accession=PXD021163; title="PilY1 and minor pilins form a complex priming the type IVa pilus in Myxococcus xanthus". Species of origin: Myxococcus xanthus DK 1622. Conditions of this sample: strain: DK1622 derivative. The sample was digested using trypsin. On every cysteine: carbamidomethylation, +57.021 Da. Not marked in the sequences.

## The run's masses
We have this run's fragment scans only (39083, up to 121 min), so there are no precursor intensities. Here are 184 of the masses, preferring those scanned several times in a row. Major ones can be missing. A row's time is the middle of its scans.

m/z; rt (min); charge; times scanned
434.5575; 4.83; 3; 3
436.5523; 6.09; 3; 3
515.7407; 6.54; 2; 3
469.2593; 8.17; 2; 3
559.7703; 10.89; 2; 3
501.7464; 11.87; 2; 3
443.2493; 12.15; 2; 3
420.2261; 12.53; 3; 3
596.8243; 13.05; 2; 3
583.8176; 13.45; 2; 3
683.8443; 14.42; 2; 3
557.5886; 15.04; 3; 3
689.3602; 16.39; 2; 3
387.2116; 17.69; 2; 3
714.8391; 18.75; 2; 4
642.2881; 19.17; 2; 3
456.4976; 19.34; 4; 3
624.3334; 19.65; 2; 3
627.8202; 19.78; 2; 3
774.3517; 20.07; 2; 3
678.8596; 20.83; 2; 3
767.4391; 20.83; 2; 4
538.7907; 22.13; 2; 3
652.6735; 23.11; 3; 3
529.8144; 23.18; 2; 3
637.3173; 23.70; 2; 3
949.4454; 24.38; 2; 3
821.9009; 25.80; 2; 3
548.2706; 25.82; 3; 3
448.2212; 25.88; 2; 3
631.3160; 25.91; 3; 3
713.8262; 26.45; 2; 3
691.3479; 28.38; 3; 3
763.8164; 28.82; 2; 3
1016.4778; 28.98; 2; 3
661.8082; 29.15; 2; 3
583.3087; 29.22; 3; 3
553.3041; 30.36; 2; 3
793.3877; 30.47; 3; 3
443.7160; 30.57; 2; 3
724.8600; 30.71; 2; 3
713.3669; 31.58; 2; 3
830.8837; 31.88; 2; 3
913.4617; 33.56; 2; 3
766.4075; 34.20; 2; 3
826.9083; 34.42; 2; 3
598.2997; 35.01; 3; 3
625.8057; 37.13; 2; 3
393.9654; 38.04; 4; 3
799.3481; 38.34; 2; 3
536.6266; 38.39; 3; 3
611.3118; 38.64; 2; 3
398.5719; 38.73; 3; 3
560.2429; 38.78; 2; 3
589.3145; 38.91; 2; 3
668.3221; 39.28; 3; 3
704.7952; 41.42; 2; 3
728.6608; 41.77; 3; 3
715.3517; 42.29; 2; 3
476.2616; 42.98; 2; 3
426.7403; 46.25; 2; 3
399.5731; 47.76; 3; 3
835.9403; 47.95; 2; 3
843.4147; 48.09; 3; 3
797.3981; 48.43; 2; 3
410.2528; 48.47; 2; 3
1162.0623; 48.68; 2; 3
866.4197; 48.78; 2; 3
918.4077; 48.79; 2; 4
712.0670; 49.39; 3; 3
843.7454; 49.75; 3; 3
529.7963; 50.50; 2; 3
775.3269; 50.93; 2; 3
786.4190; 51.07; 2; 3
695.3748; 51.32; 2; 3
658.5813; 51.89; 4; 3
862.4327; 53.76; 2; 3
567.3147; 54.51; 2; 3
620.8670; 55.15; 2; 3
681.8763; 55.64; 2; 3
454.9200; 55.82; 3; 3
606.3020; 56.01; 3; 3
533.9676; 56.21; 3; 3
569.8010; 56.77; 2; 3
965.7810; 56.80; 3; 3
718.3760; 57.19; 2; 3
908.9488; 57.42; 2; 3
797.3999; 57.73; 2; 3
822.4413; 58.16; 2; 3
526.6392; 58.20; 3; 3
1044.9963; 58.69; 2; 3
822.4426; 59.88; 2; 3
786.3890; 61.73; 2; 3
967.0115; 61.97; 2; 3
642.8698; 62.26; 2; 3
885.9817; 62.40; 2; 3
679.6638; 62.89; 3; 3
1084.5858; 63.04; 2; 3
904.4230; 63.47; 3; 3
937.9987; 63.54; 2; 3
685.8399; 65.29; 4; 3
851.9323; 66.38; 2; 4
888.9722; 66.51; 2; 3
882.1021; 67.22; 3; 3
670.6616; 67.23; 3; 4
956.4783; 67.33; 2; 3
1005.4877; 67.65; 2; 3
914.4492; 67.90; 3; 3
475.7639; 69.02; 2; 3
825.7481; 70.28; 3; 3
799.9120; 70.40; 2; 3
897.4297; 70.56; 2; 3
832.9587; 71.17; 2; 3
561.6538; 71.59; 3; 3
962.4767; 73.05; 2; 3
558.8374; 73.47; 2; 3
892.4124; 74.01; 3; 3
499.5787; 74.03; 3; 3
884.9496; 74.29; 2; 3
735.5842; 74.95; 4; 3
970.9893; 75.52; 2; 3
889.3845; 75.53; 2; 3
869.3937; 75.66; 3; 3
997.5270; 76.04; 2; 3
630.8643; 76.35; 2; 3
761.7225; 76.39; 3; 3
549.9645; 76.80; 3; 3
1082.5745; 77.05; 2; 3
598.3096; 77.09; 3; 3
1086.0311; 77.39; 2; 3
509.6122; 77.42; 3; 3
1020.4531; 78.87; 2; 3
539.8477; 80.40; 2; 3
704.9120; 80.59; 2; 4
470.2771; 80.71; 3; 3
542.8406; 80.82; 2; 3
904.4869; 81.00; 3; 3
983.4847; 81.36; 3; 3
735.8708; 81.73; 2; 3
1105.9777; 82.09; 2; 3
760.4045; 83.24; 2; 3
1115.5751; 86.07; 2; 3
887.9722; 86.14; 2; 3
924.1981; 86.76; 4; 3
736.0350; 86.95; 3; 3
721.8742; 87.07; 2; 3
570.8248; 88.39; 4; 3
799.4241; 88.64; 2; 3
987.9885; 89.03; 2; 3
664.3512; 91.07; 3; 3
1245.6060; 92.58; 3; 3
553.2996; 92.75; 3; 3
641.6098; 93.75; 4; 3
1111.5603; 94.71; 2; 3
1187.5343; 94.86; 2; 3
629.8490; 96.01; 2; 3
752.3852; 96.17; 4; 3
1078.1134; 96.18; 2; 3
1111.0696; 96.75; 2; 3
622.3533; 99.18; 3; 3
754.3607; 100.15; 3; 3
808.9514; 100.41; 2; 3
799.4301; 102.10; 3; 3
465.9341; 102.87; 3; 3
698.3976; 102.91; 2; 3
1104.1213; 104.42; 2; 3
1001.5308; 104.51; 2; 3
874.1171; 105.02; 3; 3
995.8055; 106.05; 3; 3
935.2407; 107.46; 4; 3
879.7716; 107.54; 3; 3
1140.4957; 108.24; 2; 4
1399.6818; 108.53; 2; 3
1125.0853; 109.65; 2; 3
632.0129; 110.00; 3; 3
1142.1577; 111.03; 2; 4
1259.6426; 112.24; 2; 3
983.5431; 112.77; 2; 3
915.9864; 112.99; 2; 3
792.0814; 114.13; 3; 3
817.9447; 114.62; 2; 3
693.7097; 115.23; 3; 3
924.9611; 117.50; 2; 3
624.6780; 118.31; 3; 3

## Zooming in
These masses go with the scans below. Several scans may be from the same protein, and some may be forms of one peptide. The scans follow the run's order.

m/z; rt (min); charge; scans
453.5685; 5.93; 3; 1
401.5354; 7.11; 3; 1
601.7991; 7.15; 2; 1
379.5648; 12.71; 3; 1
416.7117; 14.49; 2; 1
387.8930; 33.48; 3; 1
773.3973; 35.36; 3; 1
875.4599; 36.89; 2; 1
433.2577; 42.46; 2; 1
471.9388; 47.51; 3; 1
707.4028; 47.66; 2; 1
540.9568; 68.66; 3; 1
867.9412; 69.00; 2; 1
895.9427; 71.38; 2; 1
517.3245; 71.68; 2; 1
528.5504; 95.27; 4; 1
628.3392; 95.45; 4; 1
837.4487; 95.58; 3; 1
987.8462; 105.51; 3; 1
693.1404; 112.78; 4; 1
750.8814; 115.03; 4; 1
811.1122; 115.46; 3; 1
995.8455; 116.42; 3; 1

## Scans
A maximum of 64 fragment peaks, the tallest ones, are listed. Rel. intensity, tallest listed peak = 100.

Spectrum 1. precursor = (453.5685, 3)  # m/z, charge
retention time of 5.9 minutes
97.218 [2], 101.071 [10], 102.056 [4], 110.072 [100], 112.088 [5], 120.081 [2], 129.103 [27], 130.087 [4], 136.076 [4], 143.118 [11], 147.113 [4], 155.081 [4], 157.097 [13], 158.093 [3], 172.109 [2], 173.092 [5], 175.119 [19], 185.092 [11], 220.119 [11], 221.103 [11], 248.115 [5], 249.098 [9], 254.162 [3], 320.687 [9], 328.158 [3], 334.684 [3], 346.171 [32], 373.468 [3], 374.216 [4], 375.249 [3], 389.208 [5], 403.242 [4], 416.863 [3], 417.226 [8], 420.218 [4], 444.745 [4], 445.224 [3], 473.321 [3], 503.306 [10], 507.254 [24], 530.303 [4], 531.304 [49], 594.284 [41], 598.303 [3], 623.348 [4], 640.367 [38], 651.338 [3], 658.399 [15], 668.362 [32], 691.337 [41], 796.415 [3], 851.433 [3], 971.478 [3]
Leading candidate: RFVQHPSSSSAR
Est. probability: 0.99
Source protein: Non-ribosomal peptide synthetase/polyketide synthase (MXAN_3779, Q1D5W2)
Marked peaks: immonium Q = 101.071, immonium H = 110.072, immonium R-NH3 = 112.088, immonium F = 120.081, int(PS-CO) = 157.097, y1-NH3 = 158.093, y1 = 175.119, int(PS) = 185.092, b5^2 = 334.684, y7^2 = 346.171, a3 = 375.249, b3 = 403.242, y4 = 420.218, a4 = 503.306, y5 = 507.254, b4 = 531.304, y6 = 594.284, a5 = 640.367, b5-NH3 = 651.338, b5 = 668.362, y7 = 691.337

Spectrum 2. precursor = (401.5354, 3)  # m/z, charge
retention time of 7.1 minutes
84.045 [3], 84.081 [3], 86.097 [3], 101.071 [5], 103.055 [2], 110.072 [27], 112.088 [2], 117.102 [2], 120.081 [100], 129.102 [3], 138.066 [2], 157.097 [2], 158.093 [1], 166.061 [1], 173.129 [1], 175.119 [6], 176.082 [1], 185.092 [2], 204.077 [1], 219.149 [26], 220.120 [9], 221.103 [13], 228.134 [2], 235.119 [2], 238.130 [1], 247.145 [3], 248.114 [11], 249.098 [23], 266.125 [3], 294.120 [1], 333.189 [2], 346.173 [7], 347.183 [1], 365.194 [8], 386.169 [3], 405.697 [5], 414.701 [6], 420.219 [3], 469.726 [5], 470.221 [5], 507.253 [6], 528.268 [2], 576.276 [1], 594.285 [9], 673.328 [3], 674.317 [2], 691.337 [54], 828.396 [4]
Against scan 1, this peptide measures about 156.10 Da lighter. The peaks in common include that scan's y1, y4, y5, y6, y7 and y7^2. Shifted by that mass: that scan's b3 to 247.145 (b2 here).
Leading candidate: FVQHPSSSSAR
Est. probability: 0.99
Source protein: Non-ribosomal peptide synthetase/polyketide synthase (MXAN_3779, Q1D5W2)
Marked peaks: immonium Q-NH3 = 84.045, immonium Q = 101.071, immonium H = 110.072, immonium R-NH3 = 112.088, immonium F = 120.081, int(PS-CO) = 157.097, y1-NH3 = 158.093, y1 = 175.119, int(PS) = 185.092, a2 = 219.149, int(VQ) = 228.134, int(HP) = 235.119, int(QH-CO) = 238.130, b2 = 247.145, int(QH) = 266.125, y3 = 333.189, y7^2 = 346.173, int(VQH) = 365.194, y8-H2O^2 = 405.697, y8^2 = 414.701, y4 = 420.219, y9-H2O^2 = 469.726, b9-H2O^2 = 470.221, y5 = 507.253, y10^2 = 528.268, y6-H2O = 576.276, y6 = 594.285, y7-H2O = 673.328, y7-NH3 = 674.317, y7 = 691.337, y8 = 828.396

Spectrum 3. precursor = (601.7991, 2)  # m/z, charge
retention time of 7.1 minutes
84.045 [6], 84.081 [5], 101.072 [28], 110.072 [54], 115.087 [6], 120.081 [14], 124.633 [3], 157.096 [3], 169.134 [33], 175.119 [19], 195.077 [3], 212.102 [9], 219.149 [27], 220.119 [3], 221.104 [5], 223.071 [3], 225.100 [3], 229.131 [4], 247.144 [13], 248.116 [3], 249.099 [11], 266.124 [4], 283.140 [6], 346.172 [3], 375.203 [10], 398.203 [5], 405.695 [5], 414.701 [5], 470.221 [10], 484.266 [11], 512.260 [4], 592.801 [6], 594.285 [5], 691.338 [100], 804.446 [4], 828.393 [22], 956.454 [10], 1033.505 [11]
Same neutral mass as scan 2, in a different charge state and at about the same time. Shared peaks include that scan's b2, y1, y6, y7, y7^2, y8 and y8^2.
Leading candidate: FVQHPSSSSAR
Est. probability: 0.99
Source protein: Non-ribosomal peptide synthetase/polyketide synthase (MXAN_3779, Q1D5W2)
Marked peaks: immonium Q-NH3 = 84.045, immonium Q = 101.072, immonium H = 110.072, immonium F = 120.081, y1 = 175.119, a2 = 219.149, b2-H2O = 229.131, b2 = 247.144, int(QH) = 266.124, y7^2 = 346.172, b3 = 375.203, y8-H2O^2 = 405.695, y8^2 = 414.701, b9-H2O^2 = 470.221, a4 = 484.266, b4 = 512.260, y6 = 594.285, y7 = 691.338, y8 = 828.393, y9 = 956.454

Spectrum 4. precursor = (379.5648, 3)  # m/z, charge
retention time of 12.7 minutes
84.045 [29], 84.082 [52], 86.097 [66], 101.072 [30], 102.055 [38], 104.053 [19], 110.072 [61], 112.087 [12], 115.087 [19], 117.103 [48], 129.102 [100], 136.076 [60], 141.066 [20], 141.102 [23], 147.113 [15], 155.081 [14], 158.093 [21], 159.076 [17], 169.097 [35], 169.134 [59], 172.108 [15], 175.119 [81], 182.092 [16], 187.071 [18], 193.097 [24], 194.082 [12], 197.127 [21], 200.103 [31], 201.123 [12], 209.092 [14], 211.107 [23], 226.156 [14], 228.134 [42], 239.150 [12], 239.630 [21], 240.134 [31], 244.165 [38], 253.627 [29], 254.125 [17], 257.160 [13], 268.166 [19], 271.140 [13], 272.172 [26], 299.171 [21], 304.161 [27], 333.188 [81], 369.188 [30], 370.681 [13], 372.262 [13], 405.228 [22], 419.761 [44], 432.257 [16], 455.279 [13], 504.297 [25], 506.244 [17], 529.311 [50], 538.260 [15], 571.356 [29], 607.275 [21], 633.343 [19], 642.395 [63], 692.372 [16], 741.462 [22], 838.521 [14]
Leading candidate: VQAPVAAQKPK
Est. probability: 0.99
Source protein: Non-ribosomal peptide synthetase/polyketide synthase (MXAN_3779, Q1D5W2)
Marked peaks: immonium Q-NH3 = 84.045, immonium K-NH3 = 84.082, immonium Q = 101.072, y1-H2O = 129.102, y1 = 147.113, b2-NH3 = 211.107, y2-H2O = 226.156, b2 = 228.134, y2 = 244.165, b3 = 299.171, y3 = 372.262, y8^2 = 419.761, y9^2 = 455.279, y5 = 571.356, y6 = 642.395, y7 = 741.462, y8 = 838.521

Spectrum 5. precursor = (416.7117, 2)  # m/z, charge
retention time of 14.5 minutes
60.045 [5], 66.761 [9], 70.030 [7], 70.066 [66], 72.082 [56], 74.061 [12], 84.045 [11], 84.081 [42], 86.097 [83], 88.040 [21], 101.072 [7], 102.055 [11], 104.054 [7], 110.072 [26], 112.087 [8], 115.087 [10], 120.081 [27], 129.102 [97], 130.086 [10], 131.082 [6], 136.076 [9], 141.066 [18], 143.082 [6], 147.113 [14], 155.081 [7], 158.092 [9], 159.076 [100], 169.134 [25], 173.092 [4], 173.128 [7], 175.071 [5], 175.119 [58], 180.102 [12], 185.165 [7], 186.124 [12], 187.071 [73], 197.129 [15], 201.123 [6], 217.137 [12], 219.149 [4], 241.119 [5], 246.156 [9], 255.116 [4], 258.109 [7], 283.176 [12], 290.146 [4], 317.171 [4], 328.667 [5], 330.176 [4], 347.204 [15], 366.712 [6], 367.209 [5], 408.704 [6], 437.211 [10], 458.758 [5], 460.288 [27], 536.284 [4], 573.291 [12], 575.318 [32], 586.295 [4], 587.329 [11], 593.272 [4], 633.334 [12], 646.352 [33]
Leading candidate: DAADLTAR
Est. probability: 0.99
Source protein: Non-ribosomal peptide synthetase/polyketide synthase (MXAN_3779, Q1D5W2)
Marked peaks: immonium T = 74.061, immonium L/I = 86.097, a1 = 88.040, immonium R-NH3 = 112.087, int(AA-CO) = 115.087, int(AA) = 143.082, int(TA-H2O) = 155.081, y1-NH3 = 158.092, a2 = 159.076, int(TA) = 173.092, y1 = 175.119, b2 = 187.071, y2 = 246.156, b3 = 258.109, y3-NH3 = 330.176, y3 = 347.204, y4 = 460.288, y5 = 575.318, y6 = 646.352

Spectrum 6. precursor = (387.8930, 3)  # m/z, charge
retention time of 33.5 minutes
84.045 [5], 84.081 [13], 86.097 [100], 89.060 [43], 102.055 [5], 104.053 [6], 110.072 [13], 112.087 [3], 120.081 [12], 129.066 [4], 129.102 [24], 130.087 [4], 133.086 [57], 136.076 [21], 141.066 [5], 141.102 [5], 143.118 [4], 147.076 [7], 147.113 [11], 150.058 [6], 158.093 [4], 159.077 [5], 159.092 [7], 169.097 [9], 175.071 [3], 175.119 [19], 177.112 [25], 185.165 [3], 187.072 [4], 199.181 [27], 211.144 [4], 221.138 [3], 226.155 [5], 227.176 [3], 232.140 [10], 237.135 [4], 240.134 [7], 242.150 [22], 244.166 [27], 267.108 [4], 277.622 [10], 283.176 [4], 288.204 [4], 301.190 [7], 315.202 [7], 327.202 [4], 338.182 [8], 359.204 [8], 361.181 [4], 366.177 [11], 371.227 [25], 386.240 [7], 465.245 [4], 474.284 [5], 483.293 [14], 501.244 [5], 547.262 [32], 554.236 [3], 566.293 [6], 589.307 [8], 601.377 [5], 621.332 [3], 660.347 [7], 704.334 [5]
Leading candidate: VEHVTLPAAPK
Est. probability: 0.99
Source protein: Non-ribosomal peptide synthetase/polyketide synthase (MXAN_3779, Q1D5W2)
Marked peaks: immonium E-H2O = 84.045, immonium K-NH3 = 84.081, immonium L/I = 86.097, immonium E = 102.055, immonium H = 110.072, y1-H2O = 129.102, y1-NH3 = 130.087, y1 = 147.113, y2-H2O = 226.155, int(PAA) = 240.134, y5^2 = 242.150, y2 = 244.166, y3 = 315.202, a3 = 338.182, b3 = 366.177, y4 = 386.240, b4 = 465.245, y5 = 483.293, b5 = 566.293

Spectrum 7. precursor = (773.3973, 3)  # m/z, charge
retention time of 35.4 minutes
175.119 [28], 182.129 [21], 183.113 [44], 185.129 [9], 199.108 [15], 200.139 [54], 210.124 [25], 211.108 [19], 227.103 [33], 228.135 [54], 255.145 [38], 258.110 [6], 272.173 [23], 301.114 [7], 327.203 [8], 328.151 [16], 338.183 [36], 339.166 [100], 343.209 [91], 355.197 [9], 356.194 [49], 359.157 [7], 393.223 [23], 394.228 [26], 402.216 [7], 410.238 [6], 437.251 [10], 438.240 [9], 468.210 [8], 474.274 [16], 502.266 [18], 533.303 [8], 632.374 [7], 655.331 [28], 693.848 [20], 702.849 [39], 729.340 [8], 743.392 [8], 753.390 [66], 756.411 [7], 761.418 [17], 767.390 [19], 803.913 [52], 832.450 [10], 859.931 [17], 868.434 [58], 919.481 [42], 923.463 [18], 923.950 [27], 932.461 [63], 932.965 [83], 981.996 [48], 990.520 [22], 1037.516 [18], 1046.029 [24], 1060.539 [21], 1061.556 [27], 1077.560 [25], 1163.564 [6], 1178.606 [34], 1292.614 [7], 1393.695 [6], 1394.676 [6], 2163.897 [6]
Leading candidate: QVQVQETPVPAATPEREDAPR
Est. probability: 0.99
Source protein: Non-ribosomal peptide synthetase/polyketide synthase (MXAN_3779, Q1D5W2)
Marked peaks: y1 = 175.119, int(TP) = 199.108, a2 = 200.139, b2-H2O = 210.124, b2-NH3 = 211.108, int(PE) = 227.103, b2 = 228.135, y2-NH3 = 255.145, int(QE) = 258.110, y2 = 272.173, int(VQV) = 327.203, int(ETP) = 328.151, b3-H2O = 338.183, b3-NH3 = 339.166, y3 = 343.209, b3 = 356.194, int(QET) = 359.157, b4-H2O = 437.251, b4-NH3 = 438.240, y12^2 = 655.331, y14^2 = 753.390, precursor-H2O^3 = 767.390, y15^2 = 803.913, y16^2 = 868.434, y17-H2O^2 = 923.463, y17-NH3^2 = 923.950, y17^2 = 932.461, y17^2 M+1 = 932.965, y18^2 = 981.996, y19-NH3^2 = 1037.516, y19^2 = 1046.029, y12-NH3 = 1292.614
Another precursor seems to contribute: AAPETSASAEVSITGR [z=2] - y5 = 533.303, y6 = 632.374, y7 = 761.418, y8 = 832.450, y9 = 919.481, y10 = 990.520, y11 = 1077.560, y12 = 1178.606

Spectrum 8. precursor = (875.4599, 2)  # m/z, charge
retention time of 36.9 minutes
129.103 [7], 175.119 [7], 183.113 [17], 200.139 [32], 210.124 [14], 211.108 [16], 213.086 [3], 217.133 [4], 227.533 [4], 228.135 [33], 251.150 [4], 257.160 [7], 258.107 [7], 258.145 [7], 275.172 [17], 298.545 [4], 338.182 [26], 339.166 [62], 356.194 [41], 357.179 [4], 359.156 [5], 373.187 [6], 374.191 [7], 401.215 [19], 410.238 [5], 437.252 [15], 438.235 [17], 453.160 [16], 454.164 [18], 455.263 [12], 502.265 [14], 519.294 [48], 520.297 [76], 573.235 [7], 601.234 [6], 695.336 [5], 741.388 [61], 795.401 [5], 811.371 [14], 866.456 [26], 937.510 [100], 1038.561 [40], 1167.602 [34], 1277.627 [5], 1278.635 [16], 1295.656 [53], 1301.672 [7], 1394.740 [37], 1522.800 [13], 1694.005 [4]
Against scan 7, the neutral mass is about 568.26 Da lighter. Recurring here: that scan's b2, b3 and y1.
Leading candidate: QVQVQETPVPAATPER
Est. probability: 0.99
Source protein: Non-ribosomal peptide synthetase/polyketide synthase (MXAN_3779, Q1D5W2)
Marked peaks: y1 = 175.119, a2 = 200.139, b2-H2O = 210.124, b2-NH3 = 211.108, b2 = 228.135, int(QE) = 258.107, b3-H2O = 338.182, b3-NH3 = 339.166, b3 = 356.194, int(VQE) = 357.179, int(QET) = 359.156, y3 = 401.215, b4-H2O = 437.252, b4-NH3 = 438.235, b4 = 455.263, y4 = 502.265, b6-NH3 = 695.336, y7 = 741.388, b7-H2O = 795.401, precursor-H2O^2 = 866.456, y9 = 937.510, y10 = 1038.561, y11 = 1167.602, y12-NH3 = 1278.635, y12 = 1295.656, y13 = 1394.740, y14 = 1522.800

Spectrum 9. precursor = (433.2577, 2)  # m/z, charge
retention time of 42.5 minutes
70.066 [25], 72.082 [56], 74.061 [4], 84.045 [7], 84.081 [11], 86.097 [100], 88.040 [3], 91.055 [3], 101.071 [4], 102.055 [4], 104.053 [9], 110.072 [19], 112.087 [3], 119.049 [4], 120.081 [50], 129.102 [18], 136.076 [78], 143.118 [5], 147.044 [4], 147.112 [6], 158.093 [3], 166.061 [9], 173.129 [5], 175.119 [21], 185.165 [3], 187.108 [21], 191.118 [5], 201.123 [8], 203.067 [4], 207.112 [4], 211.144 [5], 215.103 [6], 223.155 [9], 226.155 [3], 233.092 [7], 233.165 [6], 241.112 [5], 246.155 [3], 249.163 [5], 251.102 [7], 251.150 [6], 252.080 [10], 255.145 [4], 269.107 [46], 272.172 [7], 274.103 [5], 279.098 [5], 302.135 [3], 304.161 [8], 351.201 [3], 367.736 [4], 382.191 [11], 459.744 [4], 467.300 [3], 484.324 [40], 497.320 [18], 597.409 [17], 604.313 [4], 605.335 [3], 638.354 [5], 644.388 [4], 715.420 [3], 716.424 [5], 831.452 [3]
Leading candidate: MHIPLVR
Est. probability: 0.95
Source protein: Non-ribosomal peptide synthetase/polyketide synthase (MXAN_3779, Q1D5W2)
Marked peaks: immonium P = 70.066, immonium V = 72.082, immonium L/I = 86.097, immonium M = 104.053, immonium H = 110.072, immonium R-NH3 = 112.087, y1-NH3 = 158.093, y1 = 175.119, int(IP) = 211.144, int(HI-CO) = 223.155, a2 = 241.112, int(HI) = 251.150, b2 = 269.107, y6^2 = 367.736, b3 = 382.191, y4-NH3 = 467.300, y4 = 484.324, y5 = 597.409

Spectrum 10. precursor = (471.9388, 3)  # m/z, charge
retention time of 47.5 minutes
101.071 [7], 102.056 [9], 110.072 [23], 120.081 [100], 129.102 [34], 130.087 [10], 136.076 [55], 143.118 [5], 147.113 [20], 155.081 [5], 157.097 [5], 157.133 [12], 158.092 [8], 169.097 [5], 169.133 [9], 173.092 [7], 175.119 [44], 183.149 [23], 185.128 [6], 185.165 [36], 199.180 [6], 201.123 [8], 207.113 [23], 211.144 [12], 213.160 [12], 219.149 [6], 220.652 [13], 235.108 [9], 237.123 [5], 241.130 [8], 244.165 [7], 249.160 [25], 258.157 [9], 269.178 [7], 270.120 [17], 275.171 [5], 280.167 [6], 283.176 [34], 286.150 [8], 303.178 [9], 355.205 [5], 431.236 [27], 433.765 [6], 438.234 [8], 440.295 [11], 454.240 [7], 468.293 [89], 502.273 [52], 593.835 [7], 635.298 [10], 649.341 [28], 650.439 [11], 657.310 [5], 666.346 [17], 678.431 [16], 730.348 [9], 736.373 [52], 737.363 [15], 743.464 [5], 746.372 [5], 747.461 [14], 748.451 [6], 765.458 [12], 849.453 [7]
Leading candidate: TRPLPLSFAQQR
Est. probability: 0.99
Source protein: Non-ribosomal peptide synthetase/polyketide synthase (MXAN_3779, Q1D5W2)
Marked peaks: immonium Q = 101.071, immonium F = 120.081, y1-NH3 = 158.092, y1 = 175.119, int(PL-CO) = 183.149, int(LS) = 201.123, int(SF-CO) = 207.113, int(PL) = 211.144, int(SF) = 235.108, b2-NH3 = 241.130, b2 = 258.157, b5^2 = 283.176, y2-NH3 = 286.150, y2 = 303.178, b3 = 355.205, y3 = 431.236, a4 = 440.295, b4 = 468.293, y4 = 502.273, y5 = 649.341, a6 = 650.439, b6 = 678.431, y6 = 736.373, b7 = 765.458, y7 = 849.453

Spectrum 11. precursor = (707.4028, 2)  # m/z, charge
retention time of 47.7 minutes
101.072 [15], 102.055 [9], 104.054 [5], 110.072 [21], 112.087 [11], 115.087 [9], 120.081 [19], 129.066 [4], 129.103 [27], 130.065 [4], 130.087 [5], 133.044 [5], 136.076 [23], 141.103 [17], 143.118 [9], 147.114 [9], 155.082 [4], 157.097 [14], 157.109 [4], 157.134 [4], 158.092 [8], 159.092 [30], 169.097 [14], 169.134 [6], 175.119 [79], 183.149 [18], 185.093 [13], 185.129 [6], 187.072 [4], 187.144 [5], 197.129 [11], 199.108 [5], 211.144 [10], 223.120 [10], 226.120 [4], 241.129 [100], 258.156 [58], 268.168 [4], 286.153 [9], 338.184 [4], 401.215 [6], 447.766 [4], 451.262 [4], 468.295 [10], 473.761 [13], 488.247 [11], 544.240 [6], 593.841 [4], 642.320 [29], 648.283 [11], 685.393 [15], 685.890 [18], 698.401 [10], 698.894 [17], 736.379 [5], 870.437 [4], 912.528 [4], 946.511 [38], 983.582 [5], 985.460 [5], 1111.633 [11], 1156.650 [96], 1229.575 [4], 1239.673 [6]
Same neutral mass as scan 10, at another charge and at about the same time. The peaks in common include that scan's b2, b4, y1 and y6.
Leading candidate: TRPLPLSFAQQR
Est. probability: 0.99
Source protein: Non-ribosomal peptide synthetase/polyketide synthase (MXAN_3779, Q1D5W2)
Marked peaks: immonium Q = 101.072, immonium R-NH3 = 112.087, immonium F = 120.081, y1-H2O = 157.109, y1-NH3 = 158.092, y1 = 175.119, int(PL-CO) = 183.149, int(PL) = 211.144, b2-NH3 = 241.129, b2 = 258.156, y2-NH3 = 286.153, b3-NH3 = 338.184, b8-H2O^2 = 447.766, b4-NH3 = 451.262, b4 = 468.295, y8^2 = 473.761, precursor-H2O^2 = 698.401, precursor-NH3^2 = 698.894, y6 = 736.379, b8 = 912.528, y8 = 946.511, b9 = 983.582, b10 = 1111.633, y10 = 1156.650, b11 = 1239.673

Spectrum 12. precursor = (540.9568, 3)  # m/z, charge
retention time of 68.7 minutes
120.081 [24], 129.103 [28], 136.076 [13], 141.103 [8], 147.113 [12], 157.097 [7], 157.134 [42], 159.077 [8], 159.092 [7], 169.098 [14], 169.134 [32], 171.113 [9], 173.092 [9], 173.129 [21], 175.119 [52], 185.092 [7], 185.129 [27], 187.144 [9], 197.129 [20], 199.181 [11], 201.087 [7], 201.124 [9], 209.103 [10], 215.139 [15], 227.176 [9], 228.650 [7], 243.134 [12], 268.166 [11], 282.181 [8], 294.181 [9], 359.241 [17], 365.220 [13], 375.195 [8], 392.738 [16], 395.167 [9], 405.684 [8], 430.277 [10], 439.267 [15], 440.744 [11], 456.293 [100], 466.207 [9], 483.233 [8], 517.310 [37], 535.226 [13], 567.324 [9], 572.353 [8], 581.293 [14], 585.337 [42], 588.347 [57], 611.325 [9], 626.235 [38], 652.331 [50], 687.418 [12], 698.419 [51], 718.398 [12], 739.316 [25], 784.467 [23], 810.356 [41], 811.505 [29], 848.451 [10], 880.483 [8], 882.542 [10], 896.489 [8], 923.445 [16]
Leading candidate: AHADACLALLEPALR
Est. probability: 0.99
Source protein: Non-ribosomal peptide synthetase/polyketide synthase (MXAN_3779, Q1D5W2)
Marked peaks: int(PA-CO) = 141.103, int(PA) = 169.098, y1 = 175.119, int(LL-CO) = 199.181, b2 = 209.103, int(LE-CO) = 215.139, int(LL) = 227.176, y4^2 = 228.650, int(LE) = 243.134, y3 = 359.241, b4 = 395.167, b8^2 = 405.684, y4-NH3 = 439.267, y4 = 456.293, b5 = 466.207, y5-H2O = 567.324, y5 = 585.337, b6 = 626.235, y6 = 698.419, b7 = 739.316, b8 = 810.356, y7 = 811.505, y8 = 882.542, b9 = 923.445
Another precursor seems to contribute: ALPPVASEAPVASALAR [z=3] - b2 = 185.129, b3 = 282.181, y4 = 430.277, y5 = 517.310, y6 = 588.347, y7 = 687.418, y8 = 784.467

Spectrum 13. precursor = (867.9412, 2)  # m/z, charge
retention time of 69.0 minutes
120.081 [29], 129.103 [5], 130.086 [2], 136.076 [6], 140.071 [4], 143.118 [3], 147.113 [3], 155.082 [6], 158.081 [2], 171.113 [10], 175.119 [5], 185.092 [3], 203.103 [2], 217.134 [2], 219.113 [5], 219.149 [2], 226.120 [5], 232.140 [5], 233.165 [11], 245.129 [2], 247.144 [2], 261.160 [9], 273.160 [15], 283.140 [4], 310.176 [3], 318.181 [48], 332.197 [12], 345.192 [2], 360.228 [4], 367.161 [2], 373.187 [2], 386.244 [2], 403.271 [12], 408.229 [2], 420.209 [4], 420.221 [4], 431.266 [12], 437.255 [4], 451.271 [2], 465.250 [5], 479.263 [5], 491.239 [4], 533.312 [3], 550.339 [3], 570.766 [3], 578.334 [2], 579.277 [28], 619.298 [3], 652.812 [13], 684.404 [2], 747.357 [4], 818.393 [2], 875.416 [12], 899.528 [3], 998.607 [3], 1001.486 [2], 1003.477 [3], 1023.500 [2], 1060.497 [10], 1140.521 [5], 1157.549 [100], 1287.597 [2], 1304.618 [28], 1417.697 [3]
Leading candidate: VAFIFPGQGAQQAGMGR
Est. probability: 0.99
Source protein: Non-ribosomal peptide synthetase/polyketide synthase (MXAN_3779, Q1D5W2)
Marked peaks: immonium F = 120.081, a2 = 143.118, int(PG) = 155.082, b2 = 171.113, y1 = 175.119, int(FP-CO) = 217.134, int(AF) = 219.113, y2 = 232.140, int(FI-CO) = 233.165, int(FP) = 245.129, int(FI) = 261.160, int(PGQ) = 283.140, b3 = 318.181, int(AFI) = 332.197, a4 = 403.271, int(FIF) = 408.229, b4 = 431.266, int(AFIF) = 479.263, y5 = 491.239, a5 = 550.339, y12-NH3^2 = 570.766, b5 = 578.334, y12^2 = 579.277, y6 = 619.298, y13^2 = 652.812, y7 = 747.357, y8 = 818.393, y9 = 875.416, y10 = 1003.477, y11 = 1060.497, y12-NH3 = 1140.521, y12 = 1157.549, y13-NH3 = 1287.597, y13 = 1304.618, y14 = 1417.697

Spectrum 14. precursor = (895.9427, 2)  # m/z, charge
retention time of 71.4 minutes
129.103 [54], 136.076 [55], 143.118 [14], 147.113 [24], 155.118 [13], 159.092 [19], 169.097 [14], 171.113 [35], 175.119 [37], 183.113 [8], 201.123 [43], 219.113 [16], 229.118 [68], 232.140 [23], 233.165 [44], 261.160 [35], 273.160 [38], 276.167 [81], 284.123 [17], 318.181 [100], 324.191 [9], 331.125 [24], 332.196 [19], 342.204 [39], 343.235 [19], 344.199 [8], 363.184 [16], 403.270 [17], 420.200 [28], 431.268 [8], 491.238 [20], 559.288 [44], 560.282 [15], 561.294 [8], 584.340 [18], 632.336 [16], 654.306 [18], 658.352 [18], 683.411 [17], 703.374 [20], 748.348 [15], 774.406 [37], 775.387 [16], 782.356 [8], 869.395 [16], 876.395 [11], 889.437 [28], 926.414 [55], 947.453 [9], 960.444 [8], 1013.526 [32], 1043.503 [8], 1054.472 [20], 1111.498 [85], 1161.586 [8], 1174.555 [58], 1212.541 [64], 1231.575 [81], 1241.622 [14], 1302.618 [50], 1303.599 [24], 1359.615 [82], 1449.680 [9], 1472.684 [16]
Leading candidate: EVLFAGPGMDAAAVADTR
Est. probability: 0.99
Source protein: Non-ribosomal peptide synthetase/polyketide synthase (MXAN_3779, Q1D5W2)
Marked peaks: y1 = 175.119, a2 = 201.123, b2 = 229.118, y2 = 276.167, b3-H2O = 324.191, int(LFA) = 332.196, b3 = 342.204, y5 = 561.294, y6 = 632.336, y7 = 703.374, y8 = 774.406, y9 = 889.437, y12 = 1174.555, y13 = 1231.575, y14 = 1302.618, y15 = 1449.680
Another precursor seems to contribute: VAFIFTGQGSQYAGMGR [z=2] - b2 = 171.113, y2 = 232.140, b3 = 318.181, y3 = 363.184, y4 = 420.200, b4 = 431.268, y5 = 491.238, y6 = 654.306, y8 = 869.395, y9 = 926.414, y10 = 1054.472, y11 = 1111.498, y12 = 1212.541, y13 = 1359.615

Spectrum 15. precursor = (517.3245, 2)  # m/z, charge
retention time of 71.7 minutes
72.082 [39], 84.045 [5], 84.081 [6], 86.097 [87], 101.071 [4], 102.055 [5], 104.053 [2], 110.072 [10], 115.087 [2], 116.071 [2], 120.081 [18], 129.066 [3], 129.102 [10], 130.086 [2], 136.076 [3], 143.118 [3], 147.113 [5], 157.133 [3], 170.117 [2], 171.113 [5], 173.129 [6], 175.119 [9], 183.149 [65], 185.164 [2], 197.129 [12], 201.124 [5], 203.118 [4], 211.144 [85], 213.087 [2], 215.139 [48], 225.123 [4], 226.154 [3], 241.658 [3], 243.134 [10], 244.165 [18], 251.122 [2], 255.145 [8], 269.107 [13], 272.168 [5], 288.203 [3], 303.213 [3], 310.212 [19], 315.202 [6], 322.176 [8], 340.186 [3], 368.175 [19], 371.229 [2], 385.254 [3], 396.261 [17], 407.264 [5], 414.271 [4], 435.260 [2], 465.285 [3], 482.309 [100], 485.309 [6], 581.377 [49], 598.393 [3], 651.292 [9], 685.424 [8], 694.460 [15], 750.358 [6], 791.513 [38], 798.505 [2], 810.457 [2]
Leading candidate: ELPIVPLPR
Est. probability: 0.99
Source protein: Non-ribosomal peptide synthetase/polyketide synthase (MXAN_3779, Q1D5W2)
Marked peaks: immonium V = 72.082, immonium E-H2O = 84.045, immonium L/I = 86.097, a1 = 102.055, y1 = 175.119, int(LP-CO) = 183.149, int(VP) = 197.129, int(LP) = 211.144, a2 = 215.139, b2-H2O = 225.123, y4^2 = 241.658, b2 = 243.134, y2-NH3 = 255.145, y2 = 272.168, int(PIV) = 310.212, b3-H2O = 322.176, b3 = 340.186, y3 = 385.254, y7^2 = 396.261, int(PIVP) = 407.264, b4-H2O = 435.260, y4-NH3 = 465.285, y4 = 482.309, y5 = 581.377, y6 = 694.460, y7 = 791.513

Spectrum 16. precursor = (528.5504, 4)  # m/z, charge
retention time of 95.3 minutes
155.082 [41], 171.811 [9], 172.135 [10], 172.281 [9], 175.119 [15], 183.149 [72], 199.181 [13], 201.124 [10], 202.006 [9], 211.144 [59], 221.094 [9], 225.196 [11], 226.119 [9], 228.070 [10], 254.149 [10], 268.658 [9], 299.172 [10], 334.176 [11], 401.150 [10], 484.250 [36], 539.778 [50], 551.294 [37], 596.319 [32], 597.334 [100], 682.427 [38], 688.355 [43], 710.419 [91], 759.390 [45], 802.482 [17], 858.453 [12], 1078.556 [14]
Leading candidate: TRPELLPLIGYVAHSAAFR
Est. probability: 0.99
Source protein: Non-ribosomal peptide synthetase/polyketide synthase (MXAN_3779, Q1D5W2)
Marked peaks: y1 = 175.119, int(LP-CO) = 183.149, int(LP) = 211.144, int(GY) = 221.094, b5^2 = 299.172, int(IGY) = 334.176, b4 = 484.250, y10^2 = 539.778, y5 = 551.294, y11^2 = 596.319, b5 = 597.334, a6 = 682.427, y6 = 688.355, b6 = 710.419, y7 = 759.390, y8 = 858.453, y10 = 1078.556

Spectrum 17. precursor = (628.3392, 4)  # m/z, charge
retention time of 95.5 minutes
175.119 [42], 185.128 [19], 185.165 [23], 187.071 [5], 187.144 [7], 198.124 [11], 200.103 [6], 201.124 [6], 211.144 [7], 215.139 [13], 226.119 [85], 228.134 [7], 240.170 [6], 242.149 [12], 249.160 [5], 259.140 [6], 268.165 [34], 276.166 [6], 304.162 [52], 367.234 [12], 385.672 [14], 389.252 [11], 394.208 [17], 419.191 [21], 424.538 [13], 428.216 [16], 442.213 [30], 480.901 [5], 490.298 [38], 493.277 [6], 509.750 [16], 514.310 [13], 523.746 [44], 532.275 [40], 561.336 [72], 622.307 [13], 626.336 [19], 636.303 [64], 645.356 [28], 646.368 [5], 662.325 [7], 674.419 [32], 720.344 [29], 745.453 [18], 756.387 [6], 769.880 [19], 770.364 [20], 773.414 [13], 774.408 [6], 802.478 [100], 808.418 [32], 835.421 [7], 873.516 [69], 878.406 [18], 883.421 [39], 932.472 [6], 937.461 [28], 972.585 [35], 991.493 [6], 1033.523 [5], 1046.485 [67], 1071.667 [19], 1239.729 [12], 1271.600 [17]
Leading candidate: HFHSFGGLYPQPAVVAGALATITR
Est. probability: 0.99
Source protein: Non-ribosomal peptide synthetase/polyketide synthase (MXAN_3779, Q1D5W2)
Marked peaks: y1 = 175.119, int(AL) = 185.128, int(TI-CO) = 187.144, int(PQ-CO) = 198.124, int(AGA) = 200.103, int(TI) = 215.139, int(PQ) = 226.119, int(GGL) = 228.134, int(GAL) = 242.149, y2-NH3 = 259.140, int(PAV) = 268.165, y2 = 276.166, int(PAVV) = 367.234, b7^2 = 385.672, y3 = 389.252, int(PQPA) = 394.208, b11^3 = 424.538, b8^2 = 442.213, y4 = 490.298, int(PQPAV) = 493.277, b9^2 = 523.746, y5 = 561.336, b11^2 = 636.303, y6 = 674.419, b13^2 = 720.344, y7 = 745.453, b14^2 = 769.880, y8 = 802.478, y9 = 873.516, b8 = 883.421, y10 = 972.585, b9 = 1046.485, b11 = 1271.600

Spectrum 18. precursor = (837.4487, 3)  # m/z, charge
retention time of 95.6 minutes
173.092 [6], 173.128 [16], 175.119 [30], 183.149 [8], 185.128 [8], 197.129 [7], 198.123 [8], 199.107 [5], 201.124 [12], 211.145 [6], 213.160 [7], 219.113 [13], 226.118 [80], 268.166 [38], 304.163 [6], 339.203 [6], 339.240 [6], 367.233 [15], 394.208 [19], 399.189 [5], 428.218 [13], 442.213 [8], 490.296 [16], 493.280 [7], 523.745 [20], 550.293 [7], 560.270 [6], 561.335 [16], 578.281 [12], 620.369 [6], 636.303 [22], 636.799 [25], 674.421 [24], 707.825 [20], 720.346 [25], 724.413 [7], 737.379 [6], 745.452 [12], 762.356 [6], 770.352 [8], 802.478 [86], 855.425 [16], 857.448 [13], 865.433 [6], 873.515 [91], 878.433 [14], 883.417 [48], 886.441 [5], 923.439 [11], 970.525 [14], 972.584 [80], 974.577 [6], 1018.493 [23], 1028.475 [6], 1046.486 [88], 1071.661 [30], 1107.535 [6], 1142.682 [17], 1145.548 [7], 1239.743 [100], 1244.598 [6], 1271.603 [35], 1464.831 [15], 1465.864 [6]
Same neutral mass as scan 17, at another charge and at about the same time. Shared peaks include that scan's y1, y4, y5, y6, y7, y8, y9 and y10.
Leading candidate: HFHSFGGLYPQPAVVAGALATITR
Est. probability: 0.99
Source protein: Non-ribosomal peptide synthetase/polyketide synthase (MXAN_3779, Q1D5W2)
Marked peaks: int(AT) = 173.092, y1 = 175.119, int(AL) = 185.128, int(PQ-CO) = 198.123, int(PQ) = 226.118, int(PAV) = 268.166, int(PAVV) = 367.233, int(PQPA) = 394.208, b8^2 = 442.213, y4 = 490.296, int(PQPAV) = 493.280, b9^2 = 523.745, y5 = 561.335, y13^2 = 620.369, b11^2 = 636.303, b11^2 M+1 = 636.799, y6 = 674.421, b13^2 = 720.346, y15-NH3^2 = 724.413, y7 = 745.452, y8 = 802.478, a8 = 855.425, y9 = 873.515, b8 = 883.417, y10 = 972.584, a9 = 1018.493, b9-H2O = 1028.475, b9 = 1046.486, y11 = 1071.661, y12 = 1142.682, y13 = 1239.743, b11 = 1271.603, y15 = 1464.831

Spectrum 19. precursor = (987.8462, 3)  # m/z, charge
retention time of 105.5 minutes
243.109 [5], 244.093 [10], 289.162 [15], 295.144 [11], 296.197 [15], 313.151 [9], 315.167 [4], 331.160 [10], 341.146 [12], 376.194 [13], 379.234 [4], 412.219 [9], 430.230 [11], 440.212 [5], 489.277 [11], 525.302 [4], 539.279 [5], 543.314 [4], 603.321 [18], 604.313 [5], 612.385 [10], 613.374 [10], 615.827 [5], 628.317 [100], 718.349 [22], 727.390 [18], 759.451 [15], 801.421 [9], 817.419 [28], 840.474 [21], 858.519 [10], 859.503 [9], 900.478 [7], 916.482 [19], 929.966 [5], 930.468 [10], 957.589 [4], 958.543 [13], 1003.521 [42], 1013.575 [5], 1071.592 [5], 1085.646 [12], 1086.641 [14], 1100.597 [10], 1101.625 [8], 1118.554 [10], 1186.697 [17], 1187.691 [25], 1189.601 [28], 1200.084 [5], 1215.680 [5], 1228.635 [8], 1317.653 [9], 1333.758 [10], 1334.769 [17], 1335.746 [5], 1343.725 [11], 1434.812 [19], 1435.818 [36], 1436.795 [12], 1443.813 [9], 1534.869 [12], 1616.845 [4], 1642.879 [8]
Leading candidate: SGSVVLPLHDPLQVAEQWSVVDNLSGGR picked at isotope +2
Est. probability: 0.95
Source protein: Non-ribosomal peptide synthetase/polyketide synthase (MXAN_3779, Q1D5W2)
Marked peaks: y3 = 289.162, b4-H2O = 313.151, int(NLS) = 315.167, b4 = 331.160, y4 = 376.194, b5-H2O = 412.219, b5 = 430.230, y5 = 489.277, b6-H2O = 525.302, b6 = 543.314, y6 = 603.321, y7 = 718.349, y8 = 817.419, y9 = 916.482, y10 = 1003.521, y11 = 1189.601, b12 = 1215.680, y12 = 1317.653, b13 = 1343.725, b16 = 1642.879

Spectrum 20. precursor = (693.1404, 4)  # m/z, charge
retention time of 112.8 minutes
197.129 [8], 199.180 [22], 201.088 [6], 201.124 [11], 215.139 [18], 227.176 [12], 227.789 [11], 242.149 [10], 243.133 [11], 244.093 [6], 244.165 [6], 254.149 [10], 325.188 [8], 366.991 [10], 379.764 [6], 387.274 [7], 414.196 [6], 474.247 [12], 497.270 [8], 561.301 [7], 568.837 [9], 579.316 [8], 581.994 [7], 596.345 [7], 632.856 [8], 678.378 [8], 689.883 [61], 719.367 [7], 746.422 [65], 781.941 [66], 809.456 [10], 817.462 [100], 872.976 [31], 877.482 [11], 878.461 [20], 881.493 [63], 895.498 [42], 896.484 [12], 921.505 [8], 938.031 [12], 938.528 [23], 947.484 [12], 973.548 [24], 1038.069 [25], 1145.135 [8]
Leading candidate: LTGPLNVEALQAALNEVVQRHEVLR
Est. probability: 0.99
Source protein: Non-ribosomal peptide synthetase/polyketide synthase (MXAN_3779, Q1D5W2)
Marked peaks: b2-H2O = 197.129, int(EA) = 201.088, b2 = 215.139, int(LQ) = 242.149, int(NE) = 244.093, a3 = 244.165, b3-H2O = 254.149, int(PLN) = 325.188, y3 = 387.274, int(NVEA) = 414.196, b6-NH3 = 579.316, b6 = 596.345, y10^2 = 632.856, b7-NH3 = 678.378, y11^2 = 689.883, y12^2 = 746.422, y13^2 = 781.941, y14^2 = 817.462, y15-NH3^2 = 872.976, b9-H2O = 877.482, b9-NH3 = 878.461, y15^2 = 881.493, b9 = 895.498, y16^2 = 938.031, y16^2 M+1 = 938.528, y17^2 = 973.548, y18^2 = 1038.069

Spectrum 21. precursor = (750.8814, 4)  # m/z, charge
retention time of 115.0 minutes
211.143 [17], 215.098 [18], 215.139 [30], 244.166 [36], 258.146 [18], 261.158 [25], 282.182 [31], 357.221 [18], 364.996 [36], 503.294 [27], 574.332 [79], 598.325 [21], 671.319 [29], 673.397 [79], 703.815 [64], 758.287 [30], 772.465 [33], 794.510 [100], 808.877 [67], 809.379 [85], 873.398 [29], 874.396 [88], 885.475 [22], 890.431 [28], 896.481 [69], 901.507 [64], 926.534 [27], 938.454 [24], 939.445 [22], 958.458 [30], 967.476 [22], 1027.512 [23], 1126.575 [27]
Leading candidate: M(+15.99)PAPHAFHSADVEPLMPALAEVVASLQR
Est. probability: 0.90
Source protein: Non-ribosomal peptide synthetase/polyketide synthase (MXAN_3779, Q1D5W2)
Marked peaks: int(PL) = 211.143, int(VAS) = 258.146, int(PAL) = 282.182, y4 = 503.294, y5 = 574.332, y6 = 673.397, b13^2 = 703.815, y7 = 772.465, b15^2 = 808.877, b15^2 M+1 = 809.379, b16^2 = 874.396, y8 = 901.507

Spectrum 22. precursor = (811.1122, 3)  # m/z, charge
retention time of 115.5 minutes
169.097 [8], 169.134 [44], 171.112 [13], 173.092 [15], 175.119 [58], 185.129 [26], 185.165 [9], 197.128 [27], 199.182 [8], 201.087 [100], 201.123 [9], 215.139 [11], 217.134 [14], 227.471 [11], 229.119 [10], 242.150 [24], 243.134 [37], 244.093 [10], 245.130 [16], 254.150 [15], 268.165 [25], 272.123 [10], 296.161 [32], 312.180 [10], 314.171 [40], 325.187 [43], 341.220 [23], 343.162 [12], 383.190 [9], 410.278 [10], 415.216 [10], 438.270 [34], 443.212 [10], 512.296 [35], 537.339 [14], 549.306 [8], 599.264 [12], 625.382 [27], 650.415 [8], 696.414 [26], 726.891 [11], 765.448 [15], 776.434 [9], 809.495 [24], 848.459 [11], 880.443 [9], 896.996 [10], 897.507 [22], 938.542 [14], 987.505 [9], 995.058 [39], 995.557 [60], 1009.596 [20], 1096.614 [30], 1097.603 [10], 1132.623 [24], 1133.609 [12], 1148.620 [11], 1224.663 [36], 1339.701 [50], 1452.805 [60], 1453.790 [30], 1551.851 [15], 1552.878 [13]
Leading candidate: EALEPVGALVLDGASAELALSLHR
Est. probability: 0.99
Source protein: Non-ribosomal peptide synthetase/polyketide synthase (MXAN_3779, Q1D5W2)
Marked peaks: int(PV-CO) = 169.134, a2 = 173.092, y1 = 175.119, int(AL) = 185.129, int(PV) = 197.128, b2 = 201.087, int(LS) = 201.123, int(LE-CO) = 215.139, int(LD) = 229.119, int(GAL) = 242.150, int(LE) = 243.134, int(DGA) = 244.093, int(PVG) = 254.150, b3-H2O = 296.161, y2 = 312.180, b3 = 314.171, int(PVGA) = 325.187, int(VGAL) = 341.220, int(EPVG) = 383.190, a4 = 415.216, int(PVGAL) = 438.270, b4 = 443.212, y4 = 512.296, int(PVGALV) = 537.339, y5 = 625.382, y6 = 696.414, y14^2 = 726.891, y15^2 = 776.434, y7 = 809.495, y18^2 = 896.996, y8 = 938.542, y20^2 = 995.058, y20^2 M+1 = 995.557, y9 = 1009.596, y10 = 1096.614, y12 = 1224.663, y13 = 1339.701, y14 = 1452.805, y15 = 1551.851

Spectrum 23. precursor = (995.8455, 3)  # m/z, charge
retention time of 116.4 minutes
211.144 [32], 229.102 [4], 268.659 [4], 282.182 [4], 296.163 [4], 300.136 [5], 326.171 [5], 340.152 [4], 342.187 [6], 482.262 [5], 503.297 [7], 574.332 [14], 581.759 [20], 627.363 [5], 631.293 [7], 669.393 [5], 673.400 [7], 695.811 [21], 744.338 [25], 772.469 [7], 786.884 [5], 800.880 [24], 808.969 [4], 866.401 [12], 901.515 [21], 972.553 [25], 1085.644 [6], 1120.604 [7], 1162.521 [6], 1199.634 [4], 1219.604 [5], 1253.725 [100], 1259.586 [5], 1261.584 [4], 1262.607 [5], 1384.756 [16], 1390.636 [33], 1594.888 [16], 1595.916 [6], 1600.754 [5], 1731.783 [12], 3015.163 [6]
Leading candidate: MPAPHAFHSADVEPLMPALAEVVASLQR picked at isotope +1
Est. probability: 0.99
Source protein: Non-ribosomal peptide synthetase/polyketide synthase (MXAN_3779, Q1D5W2)
Marked peaks: int(PL) = 211.144, b2 = 229.102, int(PAL) = 282.182, b3 = 300.136, int(VEP) = 326.171, int(PLM) = 342.187, int(PALAE) = 482.262, y4 = 503.297, y5 = 574.332, b11^2 = 581.759, y12^2 = 627.363, b12^2 = 631.293, y6 = 673.400, b13^2 = 695.811, b14^2 = 744.338, y7 = 772.469, b15^2 = 800.880, b16^2 = 866.401, y8 = 901.515, y9 = 972.553, y10 = 1085.644, b11 = 1162.521, y12 = 1253.725, b12 = 1261.584, y13 = 1384.756, b13 = 1390.636, y15 = 1594.888, b15 = 1600.754, b16 = 1731.783

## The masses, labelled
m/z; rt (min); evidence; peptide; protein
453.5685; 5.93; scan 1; RFVQHPSSSSAR; Non-ribosomal peptide synthetase/polyketide synthase (Q1D5W2)
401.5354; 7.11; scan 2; FVQHPSSSSAR; Non-ribosomal peptide synthetase/polyketide synthase (Q1D5W2)
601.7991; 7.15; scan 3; FVQHPSSSSAR; Non-ribosomal peptide synthetase/polyketide synthase (Q1D5W2)
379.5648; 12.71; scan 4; VQAPVAAQKPK; Non-ribosomal peptide synthetase/polyketide synthase (Q1D5W2)
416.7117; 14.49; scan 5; DAADLTAR; Non-ribosomal peptide synthetase/polyketide synthase (Q1D5W2)
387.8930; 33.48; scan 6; VEHVTLPAAPK; Non-ribosomal peptide synthetase/polyketide synthase (Q1D5W2)
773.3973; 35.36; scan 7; QVQVQETPVPAATPEREDAPR; Non-ribosomal peptide synthetase/polyketide synthase (Q1D5W2)
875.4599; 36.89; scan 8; QVQVQETPVPAATPER; Non-ribosomal peptide synthetase/polyketide synthase (Q1D5W2)
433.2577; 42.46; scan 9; MHIPLVR; Non-ribosomal peptide synthetase/polyketide synthase (Q1D5W2)
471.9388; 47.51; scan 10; TRPLPLSFAQQR; Non-ribosomal peptide synthetase/polyketide synthase (Q1D5W2)
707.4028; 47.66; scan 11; TRPLPLSFAQQR; Non-ribosomal peptide synthetase/polyketide synthase (Q1D5W2)
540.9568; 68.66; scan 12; AHADACLALLEPALR; Non-ribosomal peptide synthetase/polyketide synthase (Q1D5W2)
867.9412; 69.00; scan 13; VAFIFPGQGAQQAGMGR; Non-ribosomal peptide synthetase/polyketide synthase (Q1D5W2)
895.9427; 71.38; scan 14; EVLFAGPGMDAAAVADTR; Non-ribosomal peptide synthetase/polyketide synthase (Q1D5W2)
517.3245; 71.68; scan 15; ELPIVPLPR; Non-ribosomal peptide synthetase/polyketide synthase (Q1D5W2)
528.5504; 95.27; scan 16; TRPELLPLIGYVAHSAAFR; Non-ribosomal peptide synthetase/polyketide synthase (Q1D5W2)
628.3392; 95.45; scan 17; HFHSFGGLYPQPAVVAGALATITR; Non-ribosomal peptide synthetase/polyketide synthase (Q1D5W2)
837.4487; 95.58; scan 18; HFHSFGGLYPQPAVVAGALATITR; Non-ribosomal peptide synthetase/polyketide synthase (Q1D5W2)
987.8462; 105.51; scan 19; SGSVVLPLHDPLQVAEQWSVVDNLSGGR picked at isotope +2; Non-ribosomal peptide synthetase/polyketide synthase (Q1D5W2)
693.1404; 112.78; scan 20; LTGPLNVEALQAALNEVVQRHEVLR; Non-ribosomal peptide synthetase/polyketide synthase (Q1D5W2)
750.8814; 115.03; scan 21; M(+15.99)PAPHAFHSADVEPLMPALAEVVASLQR; Non-ribosomal peptide synthetase/polyketide synthase (Q1D5W2)
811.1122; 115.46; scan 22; EALEPVGALVLDGASAELALSLHR; Non-ribosomal peptide synthetase/polyketide synthase (Q1D5W2)
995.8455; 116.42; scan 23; MPAPHAFHSADVEPLMPALAEVVASLQR picked at isotope +1; Non-ribosomal peptide synthetase/polyketide synthase (Q1D5W2)

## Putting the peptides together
- Scans 1, 2, 3, 4, 5, 6, 7, 8, 9, 10, 11, 12, 13, 14, 15, 16, 17, 18, 19, 20, 21, 22 and 23: 19 peptides of Non-ribosomal peptide synthetase/polyketide synthase (MXAN_3779, Q1D5W2). These scans cover residues 6927-6934, 6954-6970, 6981-6995, 7000-7017, 7140-7167, 7336-7356, 7440-7448, 7524-7530, 7728-7746, 8185-8208, 8214-8241, 8538-8561, 8632-8643, 8659-8680, 8702-8713 and 8735-8759 of its 14274 residues.